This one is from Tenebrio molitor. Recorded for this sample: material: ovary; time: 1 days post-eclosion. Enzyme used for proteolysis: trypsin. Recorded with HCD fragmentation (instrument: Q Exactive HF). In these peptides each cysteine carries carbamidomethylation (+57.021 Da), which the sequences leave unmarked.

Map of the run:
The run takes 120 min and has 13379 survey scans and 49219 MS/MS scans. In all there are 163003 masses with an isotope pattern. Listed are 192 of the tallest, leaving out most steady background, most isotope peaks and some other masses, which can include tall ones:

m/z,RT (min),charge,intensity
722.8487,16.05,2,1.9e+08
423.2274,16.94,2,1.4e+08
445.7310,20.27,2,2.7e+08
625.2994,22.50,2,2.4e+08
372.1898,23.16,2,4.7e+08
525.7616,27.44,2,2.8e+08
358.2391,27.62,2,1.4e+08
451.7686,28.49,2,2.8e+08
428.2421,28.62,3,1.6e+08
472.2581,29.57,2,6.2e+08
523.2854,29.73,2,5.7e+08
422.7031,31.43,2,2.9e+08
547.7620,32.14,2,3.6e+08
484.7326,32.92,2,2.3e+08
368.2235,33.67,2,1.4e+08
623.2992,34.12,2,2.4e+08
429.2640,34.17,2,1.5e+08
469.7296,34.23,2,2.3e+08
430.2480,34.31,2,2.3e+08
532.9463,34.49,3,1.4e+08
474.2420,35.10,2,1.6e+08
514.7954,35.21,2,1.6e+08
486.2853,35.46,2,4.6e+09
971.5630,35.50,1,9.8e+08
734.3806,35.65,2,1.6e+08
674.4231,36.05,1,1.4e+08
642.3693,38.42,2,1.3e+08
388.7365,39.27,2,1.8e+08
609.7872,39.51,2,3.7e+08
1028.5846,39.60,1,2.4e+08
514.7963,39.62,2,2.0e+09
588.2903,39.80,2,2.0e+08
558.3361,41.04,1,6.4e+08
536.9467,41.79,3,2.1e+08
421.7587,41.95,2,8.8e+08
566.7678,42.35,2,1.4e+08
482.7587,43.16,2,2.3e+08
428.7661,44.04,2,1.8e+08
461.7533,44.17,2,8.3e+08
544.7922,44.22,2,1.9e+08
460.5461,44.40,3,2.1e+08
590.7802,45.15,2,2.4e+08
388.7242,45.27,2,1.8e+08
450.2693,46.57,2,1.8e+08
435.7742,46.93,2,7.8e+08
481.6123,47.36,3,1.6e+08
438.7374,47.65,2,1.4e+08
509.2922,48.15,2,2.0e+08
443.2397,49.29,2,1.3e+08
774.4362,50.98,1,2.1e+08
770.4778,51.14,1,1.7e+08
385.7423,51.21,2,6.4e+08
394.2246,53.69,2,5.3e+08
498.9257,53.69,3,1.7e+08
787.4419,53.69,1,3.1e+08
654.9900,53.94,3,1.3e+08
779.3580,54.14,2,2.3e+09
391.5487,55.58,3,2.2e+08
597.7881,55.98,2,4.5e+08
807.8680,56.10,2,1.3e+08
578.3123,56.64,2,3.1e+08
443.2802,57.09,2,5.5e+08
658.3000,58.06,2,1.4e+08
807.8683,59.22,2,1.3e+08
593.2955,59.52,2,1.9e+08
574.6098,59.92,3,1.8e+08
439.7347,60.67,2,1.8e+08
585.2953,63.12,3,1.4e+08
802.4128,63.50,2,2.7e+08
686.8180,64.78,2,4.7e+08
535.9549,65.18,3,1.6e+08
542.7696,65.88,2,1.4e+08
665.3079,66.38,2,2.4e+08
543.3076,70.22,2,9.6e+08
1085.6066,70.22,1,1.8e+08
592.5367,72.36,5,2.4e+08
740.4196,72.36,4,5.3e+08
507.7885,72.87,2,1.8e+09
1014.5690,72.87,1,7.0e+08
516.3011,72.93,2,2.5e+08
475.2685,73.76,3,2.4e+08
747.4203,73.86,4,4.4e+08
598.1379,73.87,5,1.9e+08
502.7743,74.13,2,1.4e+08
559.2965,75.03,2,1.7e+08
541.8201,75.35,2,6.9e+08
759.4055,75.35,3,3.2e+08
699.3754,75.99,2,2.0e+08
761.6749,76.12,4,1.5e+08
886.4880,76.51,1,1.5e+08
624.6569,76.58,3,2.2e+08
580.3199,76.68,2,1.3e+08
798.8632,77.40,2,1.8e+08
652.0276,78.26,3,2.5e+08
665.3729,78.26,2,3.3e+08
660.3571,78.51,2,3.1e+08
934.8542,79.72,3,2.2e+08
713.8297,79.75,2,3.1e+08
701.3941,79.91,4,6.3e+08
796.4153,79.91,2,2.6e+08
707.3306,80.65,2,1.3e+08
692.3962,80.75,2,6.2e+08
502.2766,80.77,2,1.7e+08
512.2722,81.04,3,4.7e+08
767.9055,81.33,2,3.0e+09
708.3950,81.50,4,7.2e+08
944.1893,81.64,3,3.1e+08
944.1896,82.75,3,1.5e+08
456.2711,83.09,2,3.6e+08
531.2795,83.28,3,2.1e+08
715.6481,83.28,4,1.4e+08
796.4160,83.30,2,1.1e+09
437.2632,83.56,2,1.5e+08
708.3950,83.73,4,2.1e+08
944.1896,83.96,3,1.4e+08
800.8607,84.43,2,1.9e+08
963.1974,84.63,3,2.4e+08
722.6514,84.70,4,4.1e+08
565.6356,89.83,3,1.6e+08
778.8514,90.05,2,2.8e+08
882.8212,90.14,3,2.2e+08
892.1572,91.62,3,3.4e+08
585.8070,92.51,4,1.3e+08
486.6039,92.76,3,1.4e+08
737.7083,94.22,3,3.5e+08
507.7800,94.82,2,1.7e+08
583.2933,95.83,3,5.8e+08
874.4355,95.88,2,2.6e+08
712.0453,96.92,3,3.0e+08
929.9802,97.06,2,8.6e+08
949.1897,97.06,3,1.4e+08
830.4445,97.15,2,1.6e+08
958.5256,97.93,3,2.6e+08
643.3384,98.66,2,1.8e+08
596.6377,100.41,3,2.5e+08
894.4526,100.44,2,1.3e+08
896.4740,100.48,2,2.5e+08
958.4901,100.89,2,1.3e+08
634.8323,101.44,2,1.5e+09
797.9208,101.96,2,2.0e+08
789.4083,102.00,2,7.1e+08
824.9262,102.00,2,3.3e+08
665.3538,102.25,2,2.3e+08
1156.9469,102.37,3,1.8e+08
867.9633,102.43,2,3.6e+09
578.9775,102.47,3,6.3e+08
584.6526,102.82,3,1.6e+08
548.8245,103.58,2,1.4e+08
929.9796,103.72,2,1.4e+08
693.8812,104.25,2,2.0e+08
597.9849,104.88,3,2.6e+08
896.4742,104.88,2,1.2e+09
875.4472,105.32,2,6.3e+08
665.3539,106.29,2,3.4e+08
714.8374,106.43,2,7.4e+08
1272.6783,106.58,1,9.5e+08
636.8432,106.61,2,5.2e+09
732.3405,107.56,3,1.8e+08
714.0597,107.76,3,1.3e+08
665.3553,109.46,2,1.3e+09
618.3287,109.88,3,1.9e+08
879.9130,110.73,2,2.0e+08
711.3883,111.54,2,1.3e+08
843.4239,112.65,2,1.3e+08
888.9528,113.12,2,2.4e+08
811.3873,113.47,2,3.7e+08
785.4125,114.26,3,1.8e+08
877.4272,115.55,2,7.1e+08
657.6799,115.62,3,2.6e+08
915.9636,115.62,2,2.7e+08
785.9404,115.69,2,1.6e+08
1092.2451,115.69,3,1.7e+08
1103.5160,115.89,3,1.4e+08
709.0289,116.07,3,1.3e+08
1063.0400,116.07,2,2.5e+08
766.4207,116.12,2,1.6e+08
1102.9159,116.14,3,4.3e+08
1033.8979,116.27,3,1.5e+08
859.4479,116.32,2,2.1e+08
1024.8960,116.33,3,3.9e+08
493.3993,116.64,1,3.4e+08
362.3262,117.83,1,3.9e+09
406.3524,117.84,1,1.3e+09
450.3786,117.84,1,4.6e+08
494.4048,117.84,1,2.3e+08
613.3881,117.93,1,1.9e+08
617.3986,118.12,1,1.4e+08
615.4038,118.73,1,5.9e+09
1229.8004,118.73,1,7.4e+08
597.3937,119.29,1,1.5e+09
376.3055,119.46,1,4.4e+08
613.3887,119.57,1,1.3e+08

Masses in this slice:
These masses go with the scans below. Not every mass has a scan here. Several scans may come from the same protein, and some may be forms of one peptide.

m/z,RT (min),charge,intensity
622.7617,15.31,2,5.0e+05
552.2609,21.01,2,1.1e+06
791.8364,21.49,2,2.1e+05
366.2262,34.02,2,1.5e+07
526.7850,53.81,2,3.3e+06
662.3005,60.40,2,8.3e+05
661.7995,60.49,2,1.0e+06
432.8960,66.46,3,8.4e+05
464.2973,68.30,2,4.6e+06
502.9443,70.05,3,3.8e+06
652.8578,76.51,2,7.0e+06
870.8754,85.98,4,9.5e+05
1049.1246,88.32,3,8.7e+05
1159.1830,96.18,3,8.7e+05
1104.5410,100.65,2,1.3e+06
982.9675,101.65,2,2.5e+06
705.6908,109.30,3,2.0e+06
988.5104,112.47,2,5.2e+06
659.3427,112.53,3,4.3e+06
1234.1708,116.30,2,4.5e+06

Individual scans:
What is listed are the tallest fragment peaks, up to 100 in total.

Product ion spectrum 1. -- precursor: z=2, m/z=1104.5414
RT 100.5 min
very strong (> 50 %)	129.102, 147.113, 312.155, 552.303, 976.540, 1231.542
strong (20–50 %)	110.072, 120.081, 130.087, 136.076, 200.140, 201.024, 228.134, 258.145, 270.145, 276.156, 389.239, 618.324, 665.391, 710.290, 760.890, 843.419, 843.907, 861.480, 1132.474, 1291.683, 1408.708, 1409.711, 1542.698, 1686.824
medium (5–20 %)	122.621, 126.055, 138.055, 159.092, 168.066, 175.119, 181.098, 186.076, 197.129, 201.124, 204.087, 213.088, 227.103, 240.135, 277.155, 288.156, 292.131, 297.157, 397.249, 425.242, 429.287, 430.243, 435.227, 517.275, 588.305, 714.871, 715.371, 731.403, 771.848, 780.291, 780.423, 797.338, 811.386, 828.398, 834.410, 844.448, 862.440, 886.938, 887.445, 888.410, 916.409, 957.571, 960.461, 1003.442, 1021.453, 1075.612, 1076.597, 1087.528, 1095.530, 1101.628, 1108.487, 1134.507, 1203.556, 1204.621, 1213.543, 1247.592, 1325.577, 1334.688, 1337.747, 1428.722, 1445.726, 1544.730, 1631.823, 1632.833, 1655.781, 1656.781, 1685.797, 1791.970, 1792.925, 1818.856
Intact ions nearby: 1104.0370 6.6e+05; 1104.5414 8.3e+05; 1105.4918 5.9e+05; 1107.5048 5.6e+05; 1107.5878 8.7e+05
Suggested sequence: SSLFSPCHSEVPVDIYLEK selected as M+1
Chance of being right: 99%
From: Hemocytin (GEV33_003675, A0A8J6HI03)
What each peak is: imm. H = 110.072, imm. F = 120.081, y1-H2O = 129.102, y1-NH3 = 130.087, imm. Y = 136.076, y1 = 147.113, internal-VP = 197.129, internal-SL = 201.124, y2-H2O = 258.145, b3-H2O = 270.145, y2 = 276.156, internal-IY = 277.155, b3 = 288.156, internal-PVD = 312.155, y3 = 389.239, internal-EVPV = 425.242, b4 = 435.227, y4 = 552.303, internal-PVDIY = 588.305, y5 = 665.391, y12++ = 714.871, y12++ iso1 = 715.371, b14++ = 771.848, y6 = 780.423, b15++ = 828.398, y14-H2O++ = 834.410, y14++ = 843.419, y7-H2O = 861.480, y7-NH3 = 862.440, y15++ = 886.938, y15++ iso1 = 887.445, a8 = 888.410, b8 = 916.409, y16++ = 960.461, y8 = 976.540, b9 = 1003.442, y9 = 1075.612, prec-NH3++ = 1095.530, b10 = 1132.474, a11 = 1203.556, b11-H2O = 1213.543, b11 = 1231.542, y11 = 1291.683, y12 = 1428.722, b14 = 1542.698, b15 = 1655.781, b15 iso1 = 1656.781, y14 = 1685.797, b16 = 1818.856

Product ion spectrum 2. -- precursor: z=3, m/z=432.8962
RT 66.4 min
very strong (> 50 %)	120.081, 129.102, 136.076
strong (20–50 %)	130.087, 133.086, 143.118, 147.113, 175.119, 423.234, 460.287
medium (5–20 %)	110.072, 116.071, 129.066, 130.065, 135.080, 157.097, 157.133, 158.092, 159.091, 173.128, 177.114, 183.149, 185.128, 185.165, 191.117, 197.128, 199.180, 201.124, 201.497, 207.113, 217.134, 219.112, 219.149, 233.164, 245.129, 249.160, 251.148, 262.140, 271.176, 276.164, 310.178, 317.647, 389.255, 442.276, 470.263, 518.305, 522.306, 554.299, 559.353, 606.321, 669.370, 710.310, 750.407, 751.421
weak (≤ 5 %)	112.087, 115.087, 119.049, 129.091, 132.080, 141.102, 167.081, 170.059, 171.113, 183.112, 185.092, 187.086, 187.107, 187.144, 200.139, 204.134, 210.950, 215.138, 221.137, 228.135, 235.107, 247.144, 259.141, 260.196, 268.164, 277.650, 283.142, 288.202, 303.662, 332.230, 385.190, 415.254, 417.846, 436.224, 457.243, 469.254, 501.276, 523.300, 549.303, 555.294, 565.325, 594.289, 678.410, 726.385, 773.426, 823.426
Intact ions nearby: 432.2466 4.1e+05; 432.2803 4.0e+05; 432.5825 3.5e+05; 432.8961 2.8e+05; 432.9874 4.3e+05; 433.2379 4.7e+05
Suggested sequence: KSVWQNPFYK
Chance of being right: 95%
From: Hemocytin (GEV33_003675, A0A8J6HI03)
What each peak is: imm. F = 120.081, y1-H2O = 129.102, y1-NH3 = 130.087, imm. Y = 136.076, y1 = 147.113, imm. W = 159.091, b4++ = 251.148, y4++ = 277.650, y2 = 310.178, y3 = 457.243, b4 = 501.276, y4 = 554.299

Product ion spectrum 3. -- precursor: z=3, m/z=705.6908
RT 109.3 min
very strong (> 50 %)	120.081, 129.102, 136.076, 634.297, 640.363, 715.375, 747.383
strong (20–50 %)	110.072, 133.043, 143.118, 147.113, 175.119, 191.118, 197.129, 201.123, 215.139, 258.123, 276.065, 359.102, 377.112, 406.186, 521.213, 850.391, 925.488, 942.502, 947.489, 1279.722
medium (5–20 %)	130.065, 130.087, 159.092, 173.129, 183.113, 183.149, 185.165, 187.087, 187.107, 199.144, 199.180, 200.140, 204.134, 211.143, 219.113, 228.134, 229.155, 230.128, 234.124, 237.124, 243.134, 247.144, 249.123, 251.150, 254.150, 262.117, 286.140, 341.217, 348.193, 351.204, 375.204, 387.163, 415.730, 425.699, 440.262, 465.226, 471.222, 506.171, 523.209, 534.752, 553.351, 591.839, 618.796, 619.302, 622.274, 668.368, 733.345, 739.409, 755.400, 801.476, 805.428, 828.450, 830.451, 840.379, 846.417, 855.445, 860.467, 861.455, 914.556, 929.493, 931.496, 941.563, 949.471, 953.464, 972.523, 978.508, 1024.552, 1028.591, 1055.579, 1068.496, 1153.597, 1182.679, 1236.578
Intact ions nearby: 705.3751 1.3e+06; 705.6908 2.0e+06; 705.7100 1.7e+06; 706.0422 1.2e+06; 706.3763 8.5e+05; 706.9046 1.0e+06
Suggested sequence: FAPCHQVIDVSLLLDACR selected as M+1
Chance of being right: 99%
From: Hemocytin (GEV33_003675, A0A8J6HI03)
What each peak is: imm. H = 110.072, imm. F = 120.081, imm. C(cam) = 133.043, y1 = 175.119, a2 = 191.118, b2 = 219.113, internal-QVI = 341.217, y3 = 406.186, y4 = 521.213, internal-PCHQ = 523.209, b9++ = 534.752, b11-H2O++ = 618.796, b11-H2O++ iso1 = 619.302, internal-PCHQV = 622.274, y5 = 634.297, y6 = 747.383, b7 = 840.379, b15-NH3++ = 846.417, y7 = 860.467, y8-H2O = 929.493, y8 = 947.489, b8 = 953.464, b9 = 1068.496, b11-H2O = 1236.578

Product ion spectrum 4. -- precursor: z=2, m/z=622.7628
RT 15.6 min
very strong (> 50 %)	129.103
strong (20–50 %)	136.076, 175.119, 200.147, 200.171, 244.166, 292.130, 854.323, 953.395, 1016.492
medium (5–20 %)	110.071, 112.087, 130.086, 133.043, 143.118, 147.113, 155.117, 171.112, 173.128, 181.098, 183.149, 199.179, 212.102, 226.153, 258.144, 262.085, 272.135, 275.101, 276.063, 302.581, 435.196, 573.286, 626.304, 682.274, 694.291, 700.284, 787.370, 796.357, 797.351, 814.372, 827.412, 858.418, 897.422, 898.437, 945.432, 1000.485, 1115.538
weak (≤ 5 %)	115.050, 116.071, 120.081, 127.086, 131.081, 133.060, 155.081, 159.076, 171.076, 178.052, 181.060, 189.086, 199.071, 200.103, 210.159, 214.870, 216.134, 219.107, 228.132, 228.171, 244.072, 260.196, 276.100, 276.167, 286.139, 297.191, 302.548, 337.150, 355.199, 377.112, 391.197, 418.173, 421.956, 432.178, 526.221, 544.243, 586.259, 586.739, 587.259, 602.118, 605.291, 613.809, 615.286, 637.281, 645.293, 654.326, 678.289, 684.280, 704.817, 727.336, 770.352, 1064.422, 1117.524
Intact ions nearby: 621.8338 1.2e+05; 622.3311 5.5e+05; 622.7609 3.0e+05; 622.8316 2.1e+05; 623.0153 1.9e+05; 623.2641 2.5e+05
Suggested sequence: YQVCGNSCTR
Chance of being right: 80%
From: Hemocytin (GEV33_003675, A0A8J6HI03), if the peptide is right
What each peak is: imm. R-NH3 = 112.087, imm. C(cam) = 133.043, imm. Y = 136.076, y1 = 175.119, b2-NH3 = 275.101, y2 = 276.167, b2 = 292.130, b3 = 391.197, y5 = 637.281, y6 = 694.291, y7 = 854.323, y8 = 953.395, y9-NH3 = 1064.422

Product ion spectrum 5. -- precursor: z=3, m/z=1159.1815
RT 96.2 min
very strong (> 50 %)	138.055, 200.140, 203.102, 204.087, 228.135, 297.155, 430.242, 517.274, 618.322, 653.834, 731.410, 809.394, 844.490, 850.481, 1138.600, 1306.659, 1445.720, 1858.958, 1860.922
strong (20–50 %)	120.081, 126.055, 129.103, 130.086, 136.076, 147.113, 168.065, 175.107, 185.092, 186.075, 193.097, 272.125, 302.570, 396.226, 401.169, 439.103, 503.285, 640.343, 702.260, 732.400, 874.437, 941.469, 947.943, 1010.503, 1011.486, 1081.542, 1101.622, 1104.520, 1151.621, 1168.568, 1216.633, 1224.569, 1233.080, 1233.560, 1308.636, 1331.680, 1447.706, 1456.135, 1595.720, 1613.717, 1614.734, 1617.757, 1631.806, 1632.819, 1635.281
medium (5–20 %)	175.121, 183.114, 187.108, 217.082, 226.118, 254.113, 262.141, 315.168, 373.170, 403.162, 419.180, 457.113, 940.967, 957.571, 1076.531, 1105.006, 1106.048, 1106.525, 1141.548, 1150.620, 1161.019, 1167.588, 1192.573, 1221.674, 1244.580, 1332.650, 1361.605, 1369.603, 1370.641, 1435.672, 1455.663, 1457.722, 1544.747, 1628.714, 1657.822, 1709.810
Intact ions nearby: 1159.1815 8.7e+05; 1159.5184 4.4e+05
Suggested sequence: TTSEFGNSWEQADQGQICEPQACPLHIQDK selected as M+1
Chance of being right: 55%
Other contenders: TTSEFGNSWEQADQGQ(deam)ICEPQACPLHIQDK - 15%; TTSEFGN(deam)SWEQADQGQICEPQACPLHIQDK - 10%
From: Hemocytin (GEV33_003675, A0A8J6HI03), if the peptide is right
What each peak is under the best match: imm. F = 120.081, y1-H2O = 129.103, y1-NH3 = 130.086, y1 = 147.113, a2 = 175.107, b2-H2O = 185.092, b2 = 203.102, y2 = 262.141, b3-H2O = 272.125, internal-PQA = 297.155, y3-NH3 = 373.170, b4-H2O = 401.169, internal-SWE = 403.162, b4 = 419.180, y4 = 503.285, y5 = 640.343, y11++ = 653.834, y7 = 850.481, y8 = 1010.503, y17++ = 1011.486, y9 = 1081.542, y19++ = 1104.520, y10-NH3 = 1192.573, y21-NH3++ = 1224.569, y21++ = 1233.080, y11 = 1306.659, y23++ = 1369.603, y12 = 1435.672, y13 = 1595.720

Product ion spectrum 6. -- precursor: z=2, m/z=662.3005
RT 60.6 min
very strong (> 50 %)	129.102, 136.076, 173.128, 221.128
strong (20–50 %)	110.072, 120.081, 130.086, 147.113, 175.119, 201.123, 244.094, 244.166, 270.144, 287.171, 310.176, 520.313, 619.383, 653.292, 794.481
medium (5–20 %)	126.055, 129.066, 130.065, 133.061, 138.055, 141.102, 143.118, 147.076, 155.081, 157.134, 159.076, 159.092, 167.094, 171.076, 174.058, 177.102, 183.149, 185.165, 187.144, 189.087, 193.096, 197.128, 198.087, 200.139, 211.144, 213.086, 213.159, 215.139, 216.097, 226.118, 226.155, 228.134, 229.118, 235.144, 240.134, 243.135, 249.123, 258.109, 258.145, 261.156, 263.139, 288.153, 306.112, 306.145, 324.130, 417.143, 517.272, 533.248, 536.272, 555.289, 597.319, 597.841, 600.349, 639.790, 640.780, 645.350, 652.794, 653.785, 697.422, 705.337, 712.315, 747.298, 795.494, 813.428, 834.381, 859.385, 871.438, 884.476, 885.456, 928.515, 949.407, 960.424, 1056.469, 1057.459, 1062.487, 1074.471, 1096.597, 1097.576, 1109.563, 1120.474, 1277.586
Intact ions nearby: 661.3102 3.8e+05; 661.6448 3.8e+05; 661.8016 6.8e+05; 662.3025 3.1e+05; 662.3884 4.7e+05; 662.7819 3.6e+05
Suggested sequence: TFNTFDGTEYK selected as M+1
Chance of being right: 95%
From: Hemocytin (GEV33_003675, A0A8J6HI03)
What each peak is: imm. F = 120.081, y1-H2O = 129.102, y1-NH3 = 130.086, imm. Y = 136.076, y1 = 147.113, a2 = 221.128, b2 = 249.123, y2 = 310.176, prec-H2O++ = 652.794, prec-H2O++ iso1 = 653.292, y6 = 712.315, y7 = 859.385, y8 = 960.424, y9-H2O = 1056.469, y9 = 1074.471

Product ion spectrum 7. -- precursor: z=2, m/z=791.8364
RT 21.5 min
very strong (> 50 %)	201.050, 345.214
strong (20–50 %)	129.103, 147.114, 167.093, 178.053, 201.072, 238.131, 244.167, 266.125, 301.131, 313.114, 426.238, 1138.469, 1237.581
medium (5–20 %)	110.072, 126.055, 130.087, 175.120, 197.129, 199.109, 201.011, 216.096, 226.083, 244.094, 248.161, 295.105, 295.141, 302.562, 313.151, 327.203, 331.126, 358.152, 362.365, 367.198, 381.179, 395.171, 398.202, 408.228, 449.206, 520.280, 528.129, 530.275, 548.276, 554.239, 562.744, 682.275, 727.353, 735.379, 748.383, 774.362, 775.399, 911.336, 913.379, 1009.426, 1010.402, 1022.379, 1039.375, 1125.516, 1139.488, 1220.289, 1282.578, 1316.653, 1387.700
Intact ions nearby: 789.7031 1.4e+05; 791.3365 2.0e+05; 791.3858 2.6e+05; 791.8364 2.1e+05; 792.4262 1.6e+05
Suggested sequence: ENSIVQNDCNTCK selected as M+1
Chance of being right: 99%
From: Hemocytin (GEV33_003675, A0A8J6HI03)
What each peak is: y1-H2O = 129.103, y1-NH3 = 130.087, y1 = 147.114, a2 = 216.096, b2-H2O = 226.083, b2 = 244.094, b3-H2O = 313.114, b3 = 331.126, y5 = 682.275, y7 = 911.336, y8-NH3 = 1022.379, y9 = 1138.469

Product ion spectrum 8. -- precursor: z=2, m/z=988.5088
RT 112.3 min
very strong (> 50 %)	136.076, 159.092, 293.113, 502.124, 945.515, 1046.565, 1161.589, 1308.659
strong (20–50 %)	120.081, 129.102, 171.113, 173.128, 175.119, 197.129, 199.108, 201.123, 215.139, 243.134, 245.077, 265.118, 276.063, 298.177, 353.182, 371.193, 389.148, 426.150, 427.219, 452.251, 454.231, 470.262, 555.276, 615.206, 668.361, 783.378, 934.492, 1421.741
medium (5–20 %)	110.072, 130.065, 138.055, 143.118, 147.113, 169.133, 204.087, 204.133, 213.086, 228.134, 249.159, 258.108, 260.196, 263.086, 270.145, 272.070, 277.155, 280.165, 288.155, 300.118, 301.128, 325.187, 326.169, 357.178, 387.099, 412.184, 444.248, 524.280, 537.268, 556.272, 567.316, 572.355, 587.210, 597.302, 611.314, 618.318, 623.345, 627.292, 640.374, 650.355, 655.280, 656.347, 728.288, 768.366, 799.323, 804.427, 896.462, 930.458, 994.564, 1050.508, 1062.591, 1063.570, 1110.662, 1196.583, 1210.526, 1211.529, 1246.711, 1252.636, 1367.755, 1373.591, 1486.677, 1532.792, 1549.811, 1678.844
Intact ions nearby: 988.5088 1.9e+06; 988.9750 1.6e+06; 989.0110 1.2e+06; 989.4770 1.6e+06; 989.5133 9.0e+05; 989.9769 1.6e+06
Suggested sequence: TPVEQIFDTPFEAQVVR
Chance of being right: 99%
From: Hemocytin (GEV33_003675, A0A8J6HI03)
What each peak is: imm. F = 120.081, a2 = 171.113, y1 = 175.119, b2 = 199.108, b3-H2O = 280.165, b3 = 298.177, internal-PVE = 326.169, internal-EQI-H2O = 353.182, internal-VEQ = 357.178, internal-EQI = 371.193, b4 = 427.219, internal-PVEQ = 454.231, internal-VEQI = 470.262, b5-H2O = 537.268, b5 = 555.276, internal-PVEQI = 567.316, y5 = 572.355, b6-H2O = 650.355, b6 = 668.361, b8 = 930.458, y8 = 945.515, y9 = 1046.565, y10 = 1161.589, y11 = 1308.659, y12 = 1421.741, y13 = 1549.811, y14 = 1678.844
Probable co-eluting peptide: SLSTVIYCMDAQDMVLK [z=2] - y1 = 147.113, b2 = 201.123, y2 = 260.196, b3 = 288.155, y7 = 804.427, y10 = 1210.526, y11 = 1373.591, y12 = 1486.677

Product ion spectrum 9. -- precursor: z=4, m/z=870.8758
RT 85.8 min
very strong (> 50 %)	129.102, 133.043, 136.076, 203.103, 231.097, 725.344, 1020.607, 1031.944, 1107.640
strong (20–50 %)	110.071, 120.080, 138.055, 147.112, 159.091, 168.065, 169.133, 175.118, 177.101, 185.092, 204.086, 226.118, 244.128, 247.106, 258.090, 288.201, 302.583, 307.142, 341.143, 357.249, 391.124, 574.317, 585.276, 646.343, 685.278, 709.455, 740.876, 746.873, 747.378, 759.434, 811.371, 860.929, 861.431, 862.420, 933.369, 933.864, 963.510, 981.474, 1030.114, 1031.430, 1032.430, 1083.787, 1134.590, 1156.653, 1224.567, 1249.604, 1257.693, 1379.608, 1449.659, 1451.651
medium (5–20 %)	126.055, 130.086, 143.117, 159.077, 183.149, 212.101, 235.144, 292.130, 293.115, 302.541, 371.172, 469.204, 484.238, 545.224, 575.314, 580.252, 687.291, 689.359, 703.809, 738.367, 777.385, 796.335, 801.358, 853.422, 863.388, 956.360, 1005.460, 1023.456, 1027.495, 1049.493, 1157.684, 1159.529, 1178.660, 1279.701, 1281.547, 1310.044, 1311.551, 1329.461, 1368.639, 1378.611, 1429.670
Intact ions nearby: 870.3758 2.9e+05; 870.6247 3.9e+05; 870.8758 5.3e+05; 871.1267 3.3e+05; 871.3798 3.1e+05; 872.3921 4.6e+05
Suggested sequence: TECPCLVGHISYPVGTSYKEEDCSECLCK selected as M+2
Chance of being right: 90%
From: Hemocytin (GEV33_003675, A0A8J6HI03)
What each peak is: imm. H = 110.071, y1-H2O = 129.102, y1-NH3 = 130.086, imm. C(cam) = 133.043, imm. Y = 136.076, y1 = 147.112, a2 = 203.103, b2 = 231.097, y2 = 307.142, b3 = 391.124, y4 = 580.252, y6 = 796.335, y15++ = 933.369, y15++ iso1 = 933.864, y7 = 956.360, y26+++ = 1030.114, y17++ = 1031.430, y21++ = 1281.547, y22++ = 1310.044, y10 = 1329.461

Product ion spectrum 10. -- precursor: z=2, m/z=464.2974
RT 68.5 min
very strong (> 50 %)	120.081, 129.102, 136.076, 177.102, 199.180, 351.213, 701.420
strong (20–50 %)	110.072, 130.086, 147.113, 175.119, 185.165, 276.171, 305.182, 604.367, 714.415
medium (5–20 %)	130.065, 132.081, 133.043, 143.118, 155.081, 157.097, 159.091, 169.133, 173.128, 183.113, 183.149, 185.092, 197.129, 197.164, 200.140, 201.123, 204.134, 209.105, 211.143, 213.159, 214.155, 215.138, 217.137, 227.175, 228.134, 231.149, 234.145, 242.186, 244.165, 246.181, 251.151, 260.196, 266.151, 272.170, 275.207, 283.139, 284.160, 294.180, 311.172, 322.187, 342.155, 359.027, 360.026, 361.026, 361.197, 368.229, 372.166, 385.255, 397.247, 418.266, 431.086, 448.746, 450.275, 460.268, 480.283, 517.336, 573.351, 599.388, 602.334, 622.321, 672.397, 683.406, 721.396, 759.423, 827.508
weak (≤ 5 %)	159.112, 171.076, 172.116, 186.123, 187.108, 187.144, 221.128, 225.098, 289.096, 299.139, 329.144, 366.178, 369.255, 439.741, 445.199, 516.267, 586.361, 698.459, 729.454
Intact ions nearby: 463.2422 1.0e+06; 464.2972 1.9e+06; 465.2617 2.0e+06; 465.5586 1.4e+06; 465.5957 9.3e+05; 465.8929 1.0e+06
Suggested sequence: LLPSVLTGK
Chance of being right: 99%
From: Hemocytin (GEV33_003675, A0A8J6HI03)
What each peak is: y1-H2O = 129.102, y1-NH3 = 130.086, y1 = 147.113, y2-H2O = 186.123, y2-NH3 = 187.108, a2 = 199.180, y4-NH3++ = 201.123, y2 = 204.134, b2 = 227.175, internal-PSV-H2O = 266.151, internal-PSV = 284.160, y3 = 305.182, y7++ = 351.213, internal-LPSV = 397.247, y4 = 418.266, y5 = 517.336, y6-H2O = 586.361, y6 = 604.367, y7-H2O = 683.406, y7 = 701.420

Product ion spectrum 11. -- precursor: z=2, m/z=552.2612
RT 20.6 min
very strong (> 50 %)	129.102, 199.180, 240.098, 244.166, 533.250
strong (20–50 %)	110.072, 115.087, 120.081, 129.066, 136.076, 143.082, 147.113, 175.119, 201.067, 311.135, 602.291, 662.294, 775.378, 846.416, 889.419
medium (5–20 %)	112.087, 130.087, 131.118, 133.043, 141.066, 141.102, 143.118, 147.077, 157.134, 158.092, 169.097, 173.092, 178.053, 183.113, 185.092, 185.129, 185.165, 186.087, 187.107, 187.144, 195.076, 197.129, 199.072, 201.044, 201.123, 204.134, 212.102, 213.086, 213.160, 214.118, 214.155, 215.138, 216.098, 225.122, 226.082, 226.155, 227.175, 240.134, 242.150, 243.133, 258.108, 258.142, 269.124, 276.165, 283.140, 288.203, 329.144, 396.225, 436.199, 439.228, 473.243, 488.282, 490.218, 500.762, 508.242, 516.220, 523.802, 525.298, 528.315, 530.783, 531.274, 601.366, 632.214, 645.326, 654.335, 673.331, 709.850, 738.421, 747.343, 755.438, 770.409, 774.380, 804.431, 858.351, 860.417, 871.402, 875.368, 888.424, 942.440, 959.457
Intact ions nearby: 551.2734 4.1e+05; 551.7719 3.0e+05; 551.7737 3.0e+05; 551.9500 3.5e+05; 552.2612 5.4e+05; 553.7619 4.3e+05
Suggested sequence: EQALEPCTR
Chance of being right: 99%
From: Hemocytin (GEV33_003675, A0A8J6HI03)
What each peak is: imm. R-NH3 = 112.087, imm. C(cam) = 133.043, y1-NH3 = 158.092, y1 = 175.119, b2-H2O = 240.098, b2 = 258.108, y2 = 276.165, b3-H2O = 311.135, b3 = 329.144, y3 = 436.199, y4-NH3 = 516.220, y4 = 533.250, y5 = 662.294, y6 = 775.378, y7 = 846.416

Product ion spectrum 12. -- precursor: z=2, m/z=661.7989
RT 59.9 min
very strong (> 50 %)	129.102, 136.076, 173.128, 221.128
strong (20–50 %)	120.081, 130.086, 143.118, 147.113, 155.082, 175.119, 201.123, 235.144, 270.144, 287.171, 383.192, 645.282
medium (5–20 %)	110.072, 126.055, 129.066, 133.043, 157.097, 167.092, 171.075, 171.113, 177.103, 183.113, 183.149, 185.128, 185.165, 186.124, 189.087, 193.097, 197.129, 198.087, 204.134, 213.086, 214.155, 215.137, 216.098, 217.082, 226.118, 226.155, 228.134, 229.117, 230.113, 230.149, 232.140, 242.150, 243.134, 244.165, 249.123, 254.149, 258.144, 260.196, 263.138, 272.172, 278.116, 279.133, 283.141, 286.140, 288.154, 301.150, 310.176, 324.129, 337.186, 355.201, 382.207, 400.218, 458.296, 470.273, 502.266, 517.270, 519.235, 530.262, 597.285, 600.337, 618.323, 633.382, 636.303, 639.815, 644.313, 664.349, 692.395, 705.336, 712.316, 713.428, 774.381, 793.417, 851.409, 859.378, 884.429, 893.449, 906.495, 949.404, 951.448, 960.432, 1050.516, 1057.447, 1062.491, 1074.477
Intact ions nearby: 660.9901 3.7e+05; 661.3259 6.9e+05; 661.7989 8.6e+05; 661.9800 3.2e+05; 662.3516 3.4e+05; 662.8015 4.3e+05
Suggested sequence: TFNTFDGTEYK
Chance of being right: 99%
From: Hemocytin (GEV33_003675, A0A8J6HI03)
What each peak is: imm. F = 120.081, y1-H2O = 129.102, y1-NH3 = 130.086, imm. Y = 136.076, y1 = 147.113, a2 = 221.128, b2 = 249.123, y2 = 310.176, y5 = 597.285, y6 = 712.316, y7 = 859.378, y8 = 960.432, y9-NH3 = 1057.447, y9 = 1074.477

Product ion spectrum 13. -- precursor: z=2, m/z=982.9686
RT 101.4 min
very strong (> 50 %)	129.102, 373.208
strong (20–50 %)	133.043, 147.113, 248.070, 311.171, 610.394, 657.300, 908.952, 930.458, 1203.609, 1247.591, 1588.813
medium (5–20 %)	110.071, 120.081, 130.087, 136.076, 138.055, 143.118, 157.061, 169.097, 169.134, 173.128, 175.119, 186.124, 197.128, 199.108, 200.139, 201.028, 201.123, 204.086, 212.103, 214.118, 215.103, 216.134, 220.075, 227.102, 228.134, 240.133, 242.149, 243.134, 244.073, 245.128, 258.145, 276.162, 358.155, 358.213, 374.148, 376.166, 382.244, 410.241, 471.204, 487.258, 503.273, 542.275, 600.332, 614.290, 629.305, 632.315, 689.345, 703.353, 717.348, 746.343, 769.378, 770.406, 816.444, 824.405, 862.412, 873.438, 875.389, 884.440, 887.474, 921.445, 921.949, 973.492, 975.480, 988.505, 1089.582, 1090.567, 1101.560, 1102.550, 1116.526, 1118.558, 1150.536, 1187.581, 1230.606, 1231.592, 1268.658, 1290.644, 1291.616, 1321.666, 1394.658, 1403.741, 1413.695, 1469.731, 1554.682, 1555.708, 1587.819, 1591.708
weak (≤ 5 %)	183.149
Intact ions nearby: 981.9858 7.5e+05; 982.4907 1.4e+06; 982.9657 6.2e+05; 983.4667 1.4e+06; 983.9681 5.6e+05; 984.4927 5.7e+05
Suggested sequence: VPNVCFPGCYCPPGLVK selected as M+1
Chance of being right: 98%
From: Hemocytin (GEV33_003675, A0A8J6HI03)
What each peak is: imm. F = 120.081, y1-H2O = 129.102, y1-NH3 = 130.087, imm. C(cam) = 133.043, imm. Y = 136.076, y1 = 147.113, a2 = 169.134, b2 = 197.128, b3 = 311.171, a4 = 382.244, b4 = 410.241, y6 = 610.394, y10 = 1150.536, y11 = 1247.591, y12 = 1394.658, y13 = 1554.682

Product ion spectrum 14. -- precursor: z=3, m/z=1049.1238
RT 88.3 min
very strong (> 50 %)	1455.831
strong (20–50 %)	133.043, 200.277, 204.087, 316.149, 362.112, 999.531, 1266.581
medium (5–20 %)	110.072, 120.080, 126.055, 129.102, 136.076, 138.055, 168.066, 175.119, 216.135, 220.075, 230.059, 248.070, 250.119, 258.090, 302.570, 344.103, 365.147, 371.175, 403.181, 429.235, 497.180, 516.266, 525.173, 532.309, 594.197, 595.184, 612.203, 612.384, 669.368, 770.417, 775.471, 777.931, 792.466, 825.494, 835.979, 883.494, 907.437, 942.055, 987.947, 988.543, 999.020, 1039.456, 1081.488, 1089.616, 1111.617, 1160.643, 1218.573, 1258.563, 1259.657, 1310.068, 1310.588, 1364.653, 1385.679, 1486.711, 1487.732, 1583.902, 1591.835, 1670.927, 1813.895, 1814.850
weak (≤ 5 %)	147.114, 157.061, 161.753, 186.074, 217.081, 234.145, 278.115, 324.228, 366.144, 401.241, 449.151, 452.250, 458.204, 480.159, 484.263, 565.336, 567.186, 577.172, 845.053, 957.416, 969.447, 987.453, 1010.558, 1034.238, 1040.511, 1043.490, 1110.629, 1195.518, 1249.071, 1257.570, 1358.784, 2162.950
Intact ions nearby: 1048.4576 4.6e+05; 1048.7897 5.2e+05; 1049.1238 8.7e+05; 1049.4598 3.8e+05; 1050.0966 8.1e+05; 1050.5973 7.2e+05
Suggested sequence: CSNYSPCISTCPTETCDNLLTHGQLSK selected as M+2
Chance of being right: 99%
From: Hemocytin (GEV33_003675, A0A8J6HI03)
What each peak is: imm. H = 110.072, y1-H2O = 129.102, a1 = 133.043, imm. Y = 136.076, y1 = 147.114, y2-H2O = 216.135, a2 = 220.075, b2-H2O = 230.059, y2 = 234.145, b2 = 248.070, b3-H2O = 344.103, b3 = 362.112, internal-SNY = 365.147, internal-PCI = 371.175, internal-SPCI = 458.204, a4 = 497.180, b4 = 525.173, y5 = 532.309, b5-H2O = 594.197, b5-NH3 = 595.184, b5 = 612.203, y6 = 669.368, y7 = 770.417, y8 = 883.494, y16++ = 907.437, y17++ = 987.453, y17++ iso1 = 987.947, y19++ = 1081.488, y10 = 1110.629, y22-H2O++ = 1257.570, y22++ = 1266.581, y12 = 1385.679, y13 = 1486.711, y16 = 1813.895

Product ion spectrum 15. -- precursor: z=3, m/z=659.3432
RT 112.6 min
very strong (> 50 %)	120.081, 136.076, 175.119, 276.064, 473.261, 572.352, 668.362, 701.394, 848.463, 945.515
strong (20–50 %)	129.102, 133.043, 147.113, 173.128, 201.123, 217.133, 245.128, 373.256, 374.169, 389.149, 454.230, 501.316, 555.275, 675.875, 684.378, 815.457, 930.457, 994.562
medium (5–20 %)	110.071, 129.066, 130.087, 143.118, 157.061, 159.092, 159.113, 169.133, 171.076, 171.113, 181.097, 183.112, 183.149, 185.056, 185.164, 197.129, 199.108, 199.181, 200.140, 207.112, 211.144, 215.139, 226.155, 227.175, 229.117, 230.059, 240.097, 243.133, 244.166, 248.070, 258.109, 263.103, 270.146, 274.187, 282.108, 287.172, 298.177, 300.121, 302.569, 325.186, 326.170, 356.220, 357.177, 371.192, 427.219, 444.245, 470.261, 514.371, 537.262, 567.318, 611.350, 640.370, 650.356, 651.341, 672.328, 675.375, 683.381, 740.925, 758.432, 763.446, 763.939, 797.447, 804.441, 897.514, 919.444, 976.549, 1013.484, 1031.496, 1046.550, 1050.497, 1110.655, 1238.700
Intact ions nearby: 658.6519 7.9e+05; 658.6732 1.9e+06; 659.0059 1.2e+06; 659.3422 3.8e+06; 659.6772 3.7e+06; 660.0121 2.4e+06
The same neutral mass as scan 8, at another charge and at about the same time. The peaks in common include scan 8's b3, b4, b5, b6, b8, y1, y5 and y8.
Suggested sequence: TPVEQIFDTPFEAQVVR
Chance of being right: 99%
From: Hemocytin (GEV33_003675, A0A8J6HI03)
What each peak is: imm. F = 120.081, internal-PV-CO = 169.133, a2 = 171.113, y1 = 175.119, b2-H2O = 181.097, internal-PV = 197.129, b2 = 199.108, internal-VE-CO = 201.123, internal-PF-CO = 217.133, internal-VE = 229.117, internal-EQ-H2O = 240.097, internal-PF = 245.128, internal-EQ = 258.109, internal-FD = 263.103, y2 = 274.187, b3 = 298.177, internal-PVE = 326.170, internal-VEQ = 357.177, internal-EQI = 371.192, y3 = 373.256, internal-PFE = 374.169, b4 = 427.219, internal-PVEQ = 454.230, internal-VEQI = 470.261, y8++ = 473.261, y4 = 501.316, b5-H2O = 537.262, b5 = 555.275, y5 = 572.352, a6 = 640.370, b6-H2O = 650.356, b6-NH3 = 651.341, b6 = 668.362, y6-H2O = 683.381, y6 = 701.394, y7 = 848.463, b8 = 930.457, y8 = 945.515, b9 = 1031.496

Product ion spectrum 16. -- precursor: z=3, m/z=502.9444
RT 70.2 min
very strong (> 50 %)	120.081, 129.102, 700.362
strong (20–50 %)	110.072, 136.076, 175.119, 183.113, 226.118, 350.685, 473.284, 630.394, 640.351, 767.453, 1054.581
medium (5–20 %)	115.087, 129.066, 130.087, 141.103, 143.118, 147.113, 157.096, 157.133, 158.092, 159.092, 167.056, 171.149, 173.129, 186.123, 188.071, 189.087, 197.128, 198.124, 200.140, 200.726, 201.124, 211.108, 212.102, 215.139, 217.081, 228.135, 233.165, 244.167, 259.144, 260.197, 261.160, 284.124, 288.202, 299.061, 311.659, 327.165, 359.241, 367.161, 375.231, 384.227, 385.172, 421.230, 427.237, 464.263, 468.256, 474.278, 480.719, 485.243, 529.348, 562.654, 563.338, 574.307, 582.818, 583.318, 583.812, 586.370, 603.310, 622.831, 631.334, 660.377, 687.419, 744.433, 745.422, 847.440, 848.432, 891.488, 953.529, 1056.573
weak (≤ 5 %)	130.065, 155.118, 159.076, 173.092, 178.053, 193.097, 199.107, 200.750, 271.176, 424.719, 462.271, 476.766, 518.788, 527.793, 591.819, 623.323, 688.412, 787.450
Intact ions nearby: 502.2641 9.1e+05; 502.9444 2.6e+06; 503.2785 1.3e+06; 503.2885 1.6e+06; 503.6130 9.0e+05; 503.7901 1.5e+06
Suggested sequence: INPQTWHTGIALR
Chance of being right: 99%
From: Hemocytin (GEV33_003675, A0A8J6HI03)
What each peak is: imm. H = 110.072, y1-NH3 = 158.092, imm. W = 159.092, y1 = 175.119, a2 = 200.140, b2-NH3 = 211.108, b2 = 228.135, y2-NH3 = 271.176, y2 = 288.202, internal-PQT = 327.165, y3 = 359.241, y7++ = 384.227, y11+++ = 427.237, y9-H2O++ = 518.788, y9++ = 527.793, y5 = 529.348, y10-H2O++ = 582.818, y10-H2O++ iso1 = 583.318, y10++ = 591.819, y6 = 630.394, y11++ = 640.351, y7 = 767.453, y8 = 953.529, y9 = 1054.581

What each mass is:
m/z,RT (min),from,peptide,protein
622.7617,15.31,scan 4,YQVCGNSCTR (uncertain),"Hemocytin (A0A8J6HI03), if the peptide is right"
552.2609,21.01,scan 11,EQALEPCTR,Hemocytin (A0A8J6HI03)
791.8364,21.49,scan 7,ENSIVQNDCNTCK selected as M+1,Hemocytin (A0A8J6HI03)
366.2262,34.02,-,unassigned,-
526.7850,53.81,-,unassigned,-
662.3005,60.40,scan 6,TFNTFDGTEYK selected as M+1,Hemocytin (A0A8J6HI03)
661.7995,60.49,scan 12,TFNTFDGTEYK,Hemocytin (A0A8J6HI03)
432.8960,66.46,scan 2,KSVWQNPFYK,Hemocytin (A0A8J6HI03)
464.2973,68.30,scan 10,LLPSVLTGK,Hemocytin (A0A8J6HI03)
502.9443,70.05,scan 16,INPQTWHTGIALR,Hemocytin (A0A8J6HI03)
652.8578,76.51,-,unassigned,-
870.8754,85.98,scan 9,TECPCLVGHISYPVGTSYKEEDCSECLCK selected as M+2,Hemocytin (A0A8J6HI03)
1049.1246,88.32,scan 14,CSNYSPCISTCPTETCDNLLTHGQLSK selected as M+2,Hemocytin (A0A8J6HI03)
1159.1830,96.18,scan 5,TTSEFGNSWEQADQGQICEPQACPLHIQDK selected as M+1 (uncertain),"Hemocytin (A0A8J6HI03), if the peptide is right"
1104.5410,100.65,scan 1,SSLFSPCHSEVPVDIYLEK selected as M+1,Hemocytin (A0A8J6HI03)
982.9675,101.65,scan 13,VPNVCFPGCYCPPGLVK selected as M+1,Hemocytin (A0A8J6HI03)
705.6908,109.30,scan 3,FAPCHQVIDVSLLLDACR selected as M+1,Hemocytin (A0A8J6HI03)
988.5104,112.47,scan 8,TPVEQIFDTPFEAQVVR,Hemocytin (A0A8J6HI03)
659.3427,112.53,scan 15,TPVEQIFDTPFEAQVVR,Hemocytin (A0A8J6HI03)
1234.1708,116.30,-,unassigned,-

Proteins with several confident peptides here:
- Scans 1, 2, 3, 6, 7, 8, 9, 10, 11, 12, 13, 14, 15 and 16: 12 peptides of Hemocytin (GEV33_003675, A0A8J6HI03). These scans cover residues 551-568, 1164-1176, 1388-1406, 1457-1483, 1900-1908, 2102-2131, 2361-2389, 2528-2537, 2612-2622, 2797-2805 and 2902-2918 of its 3925 residues. Scans 4 and 5 may belong here too.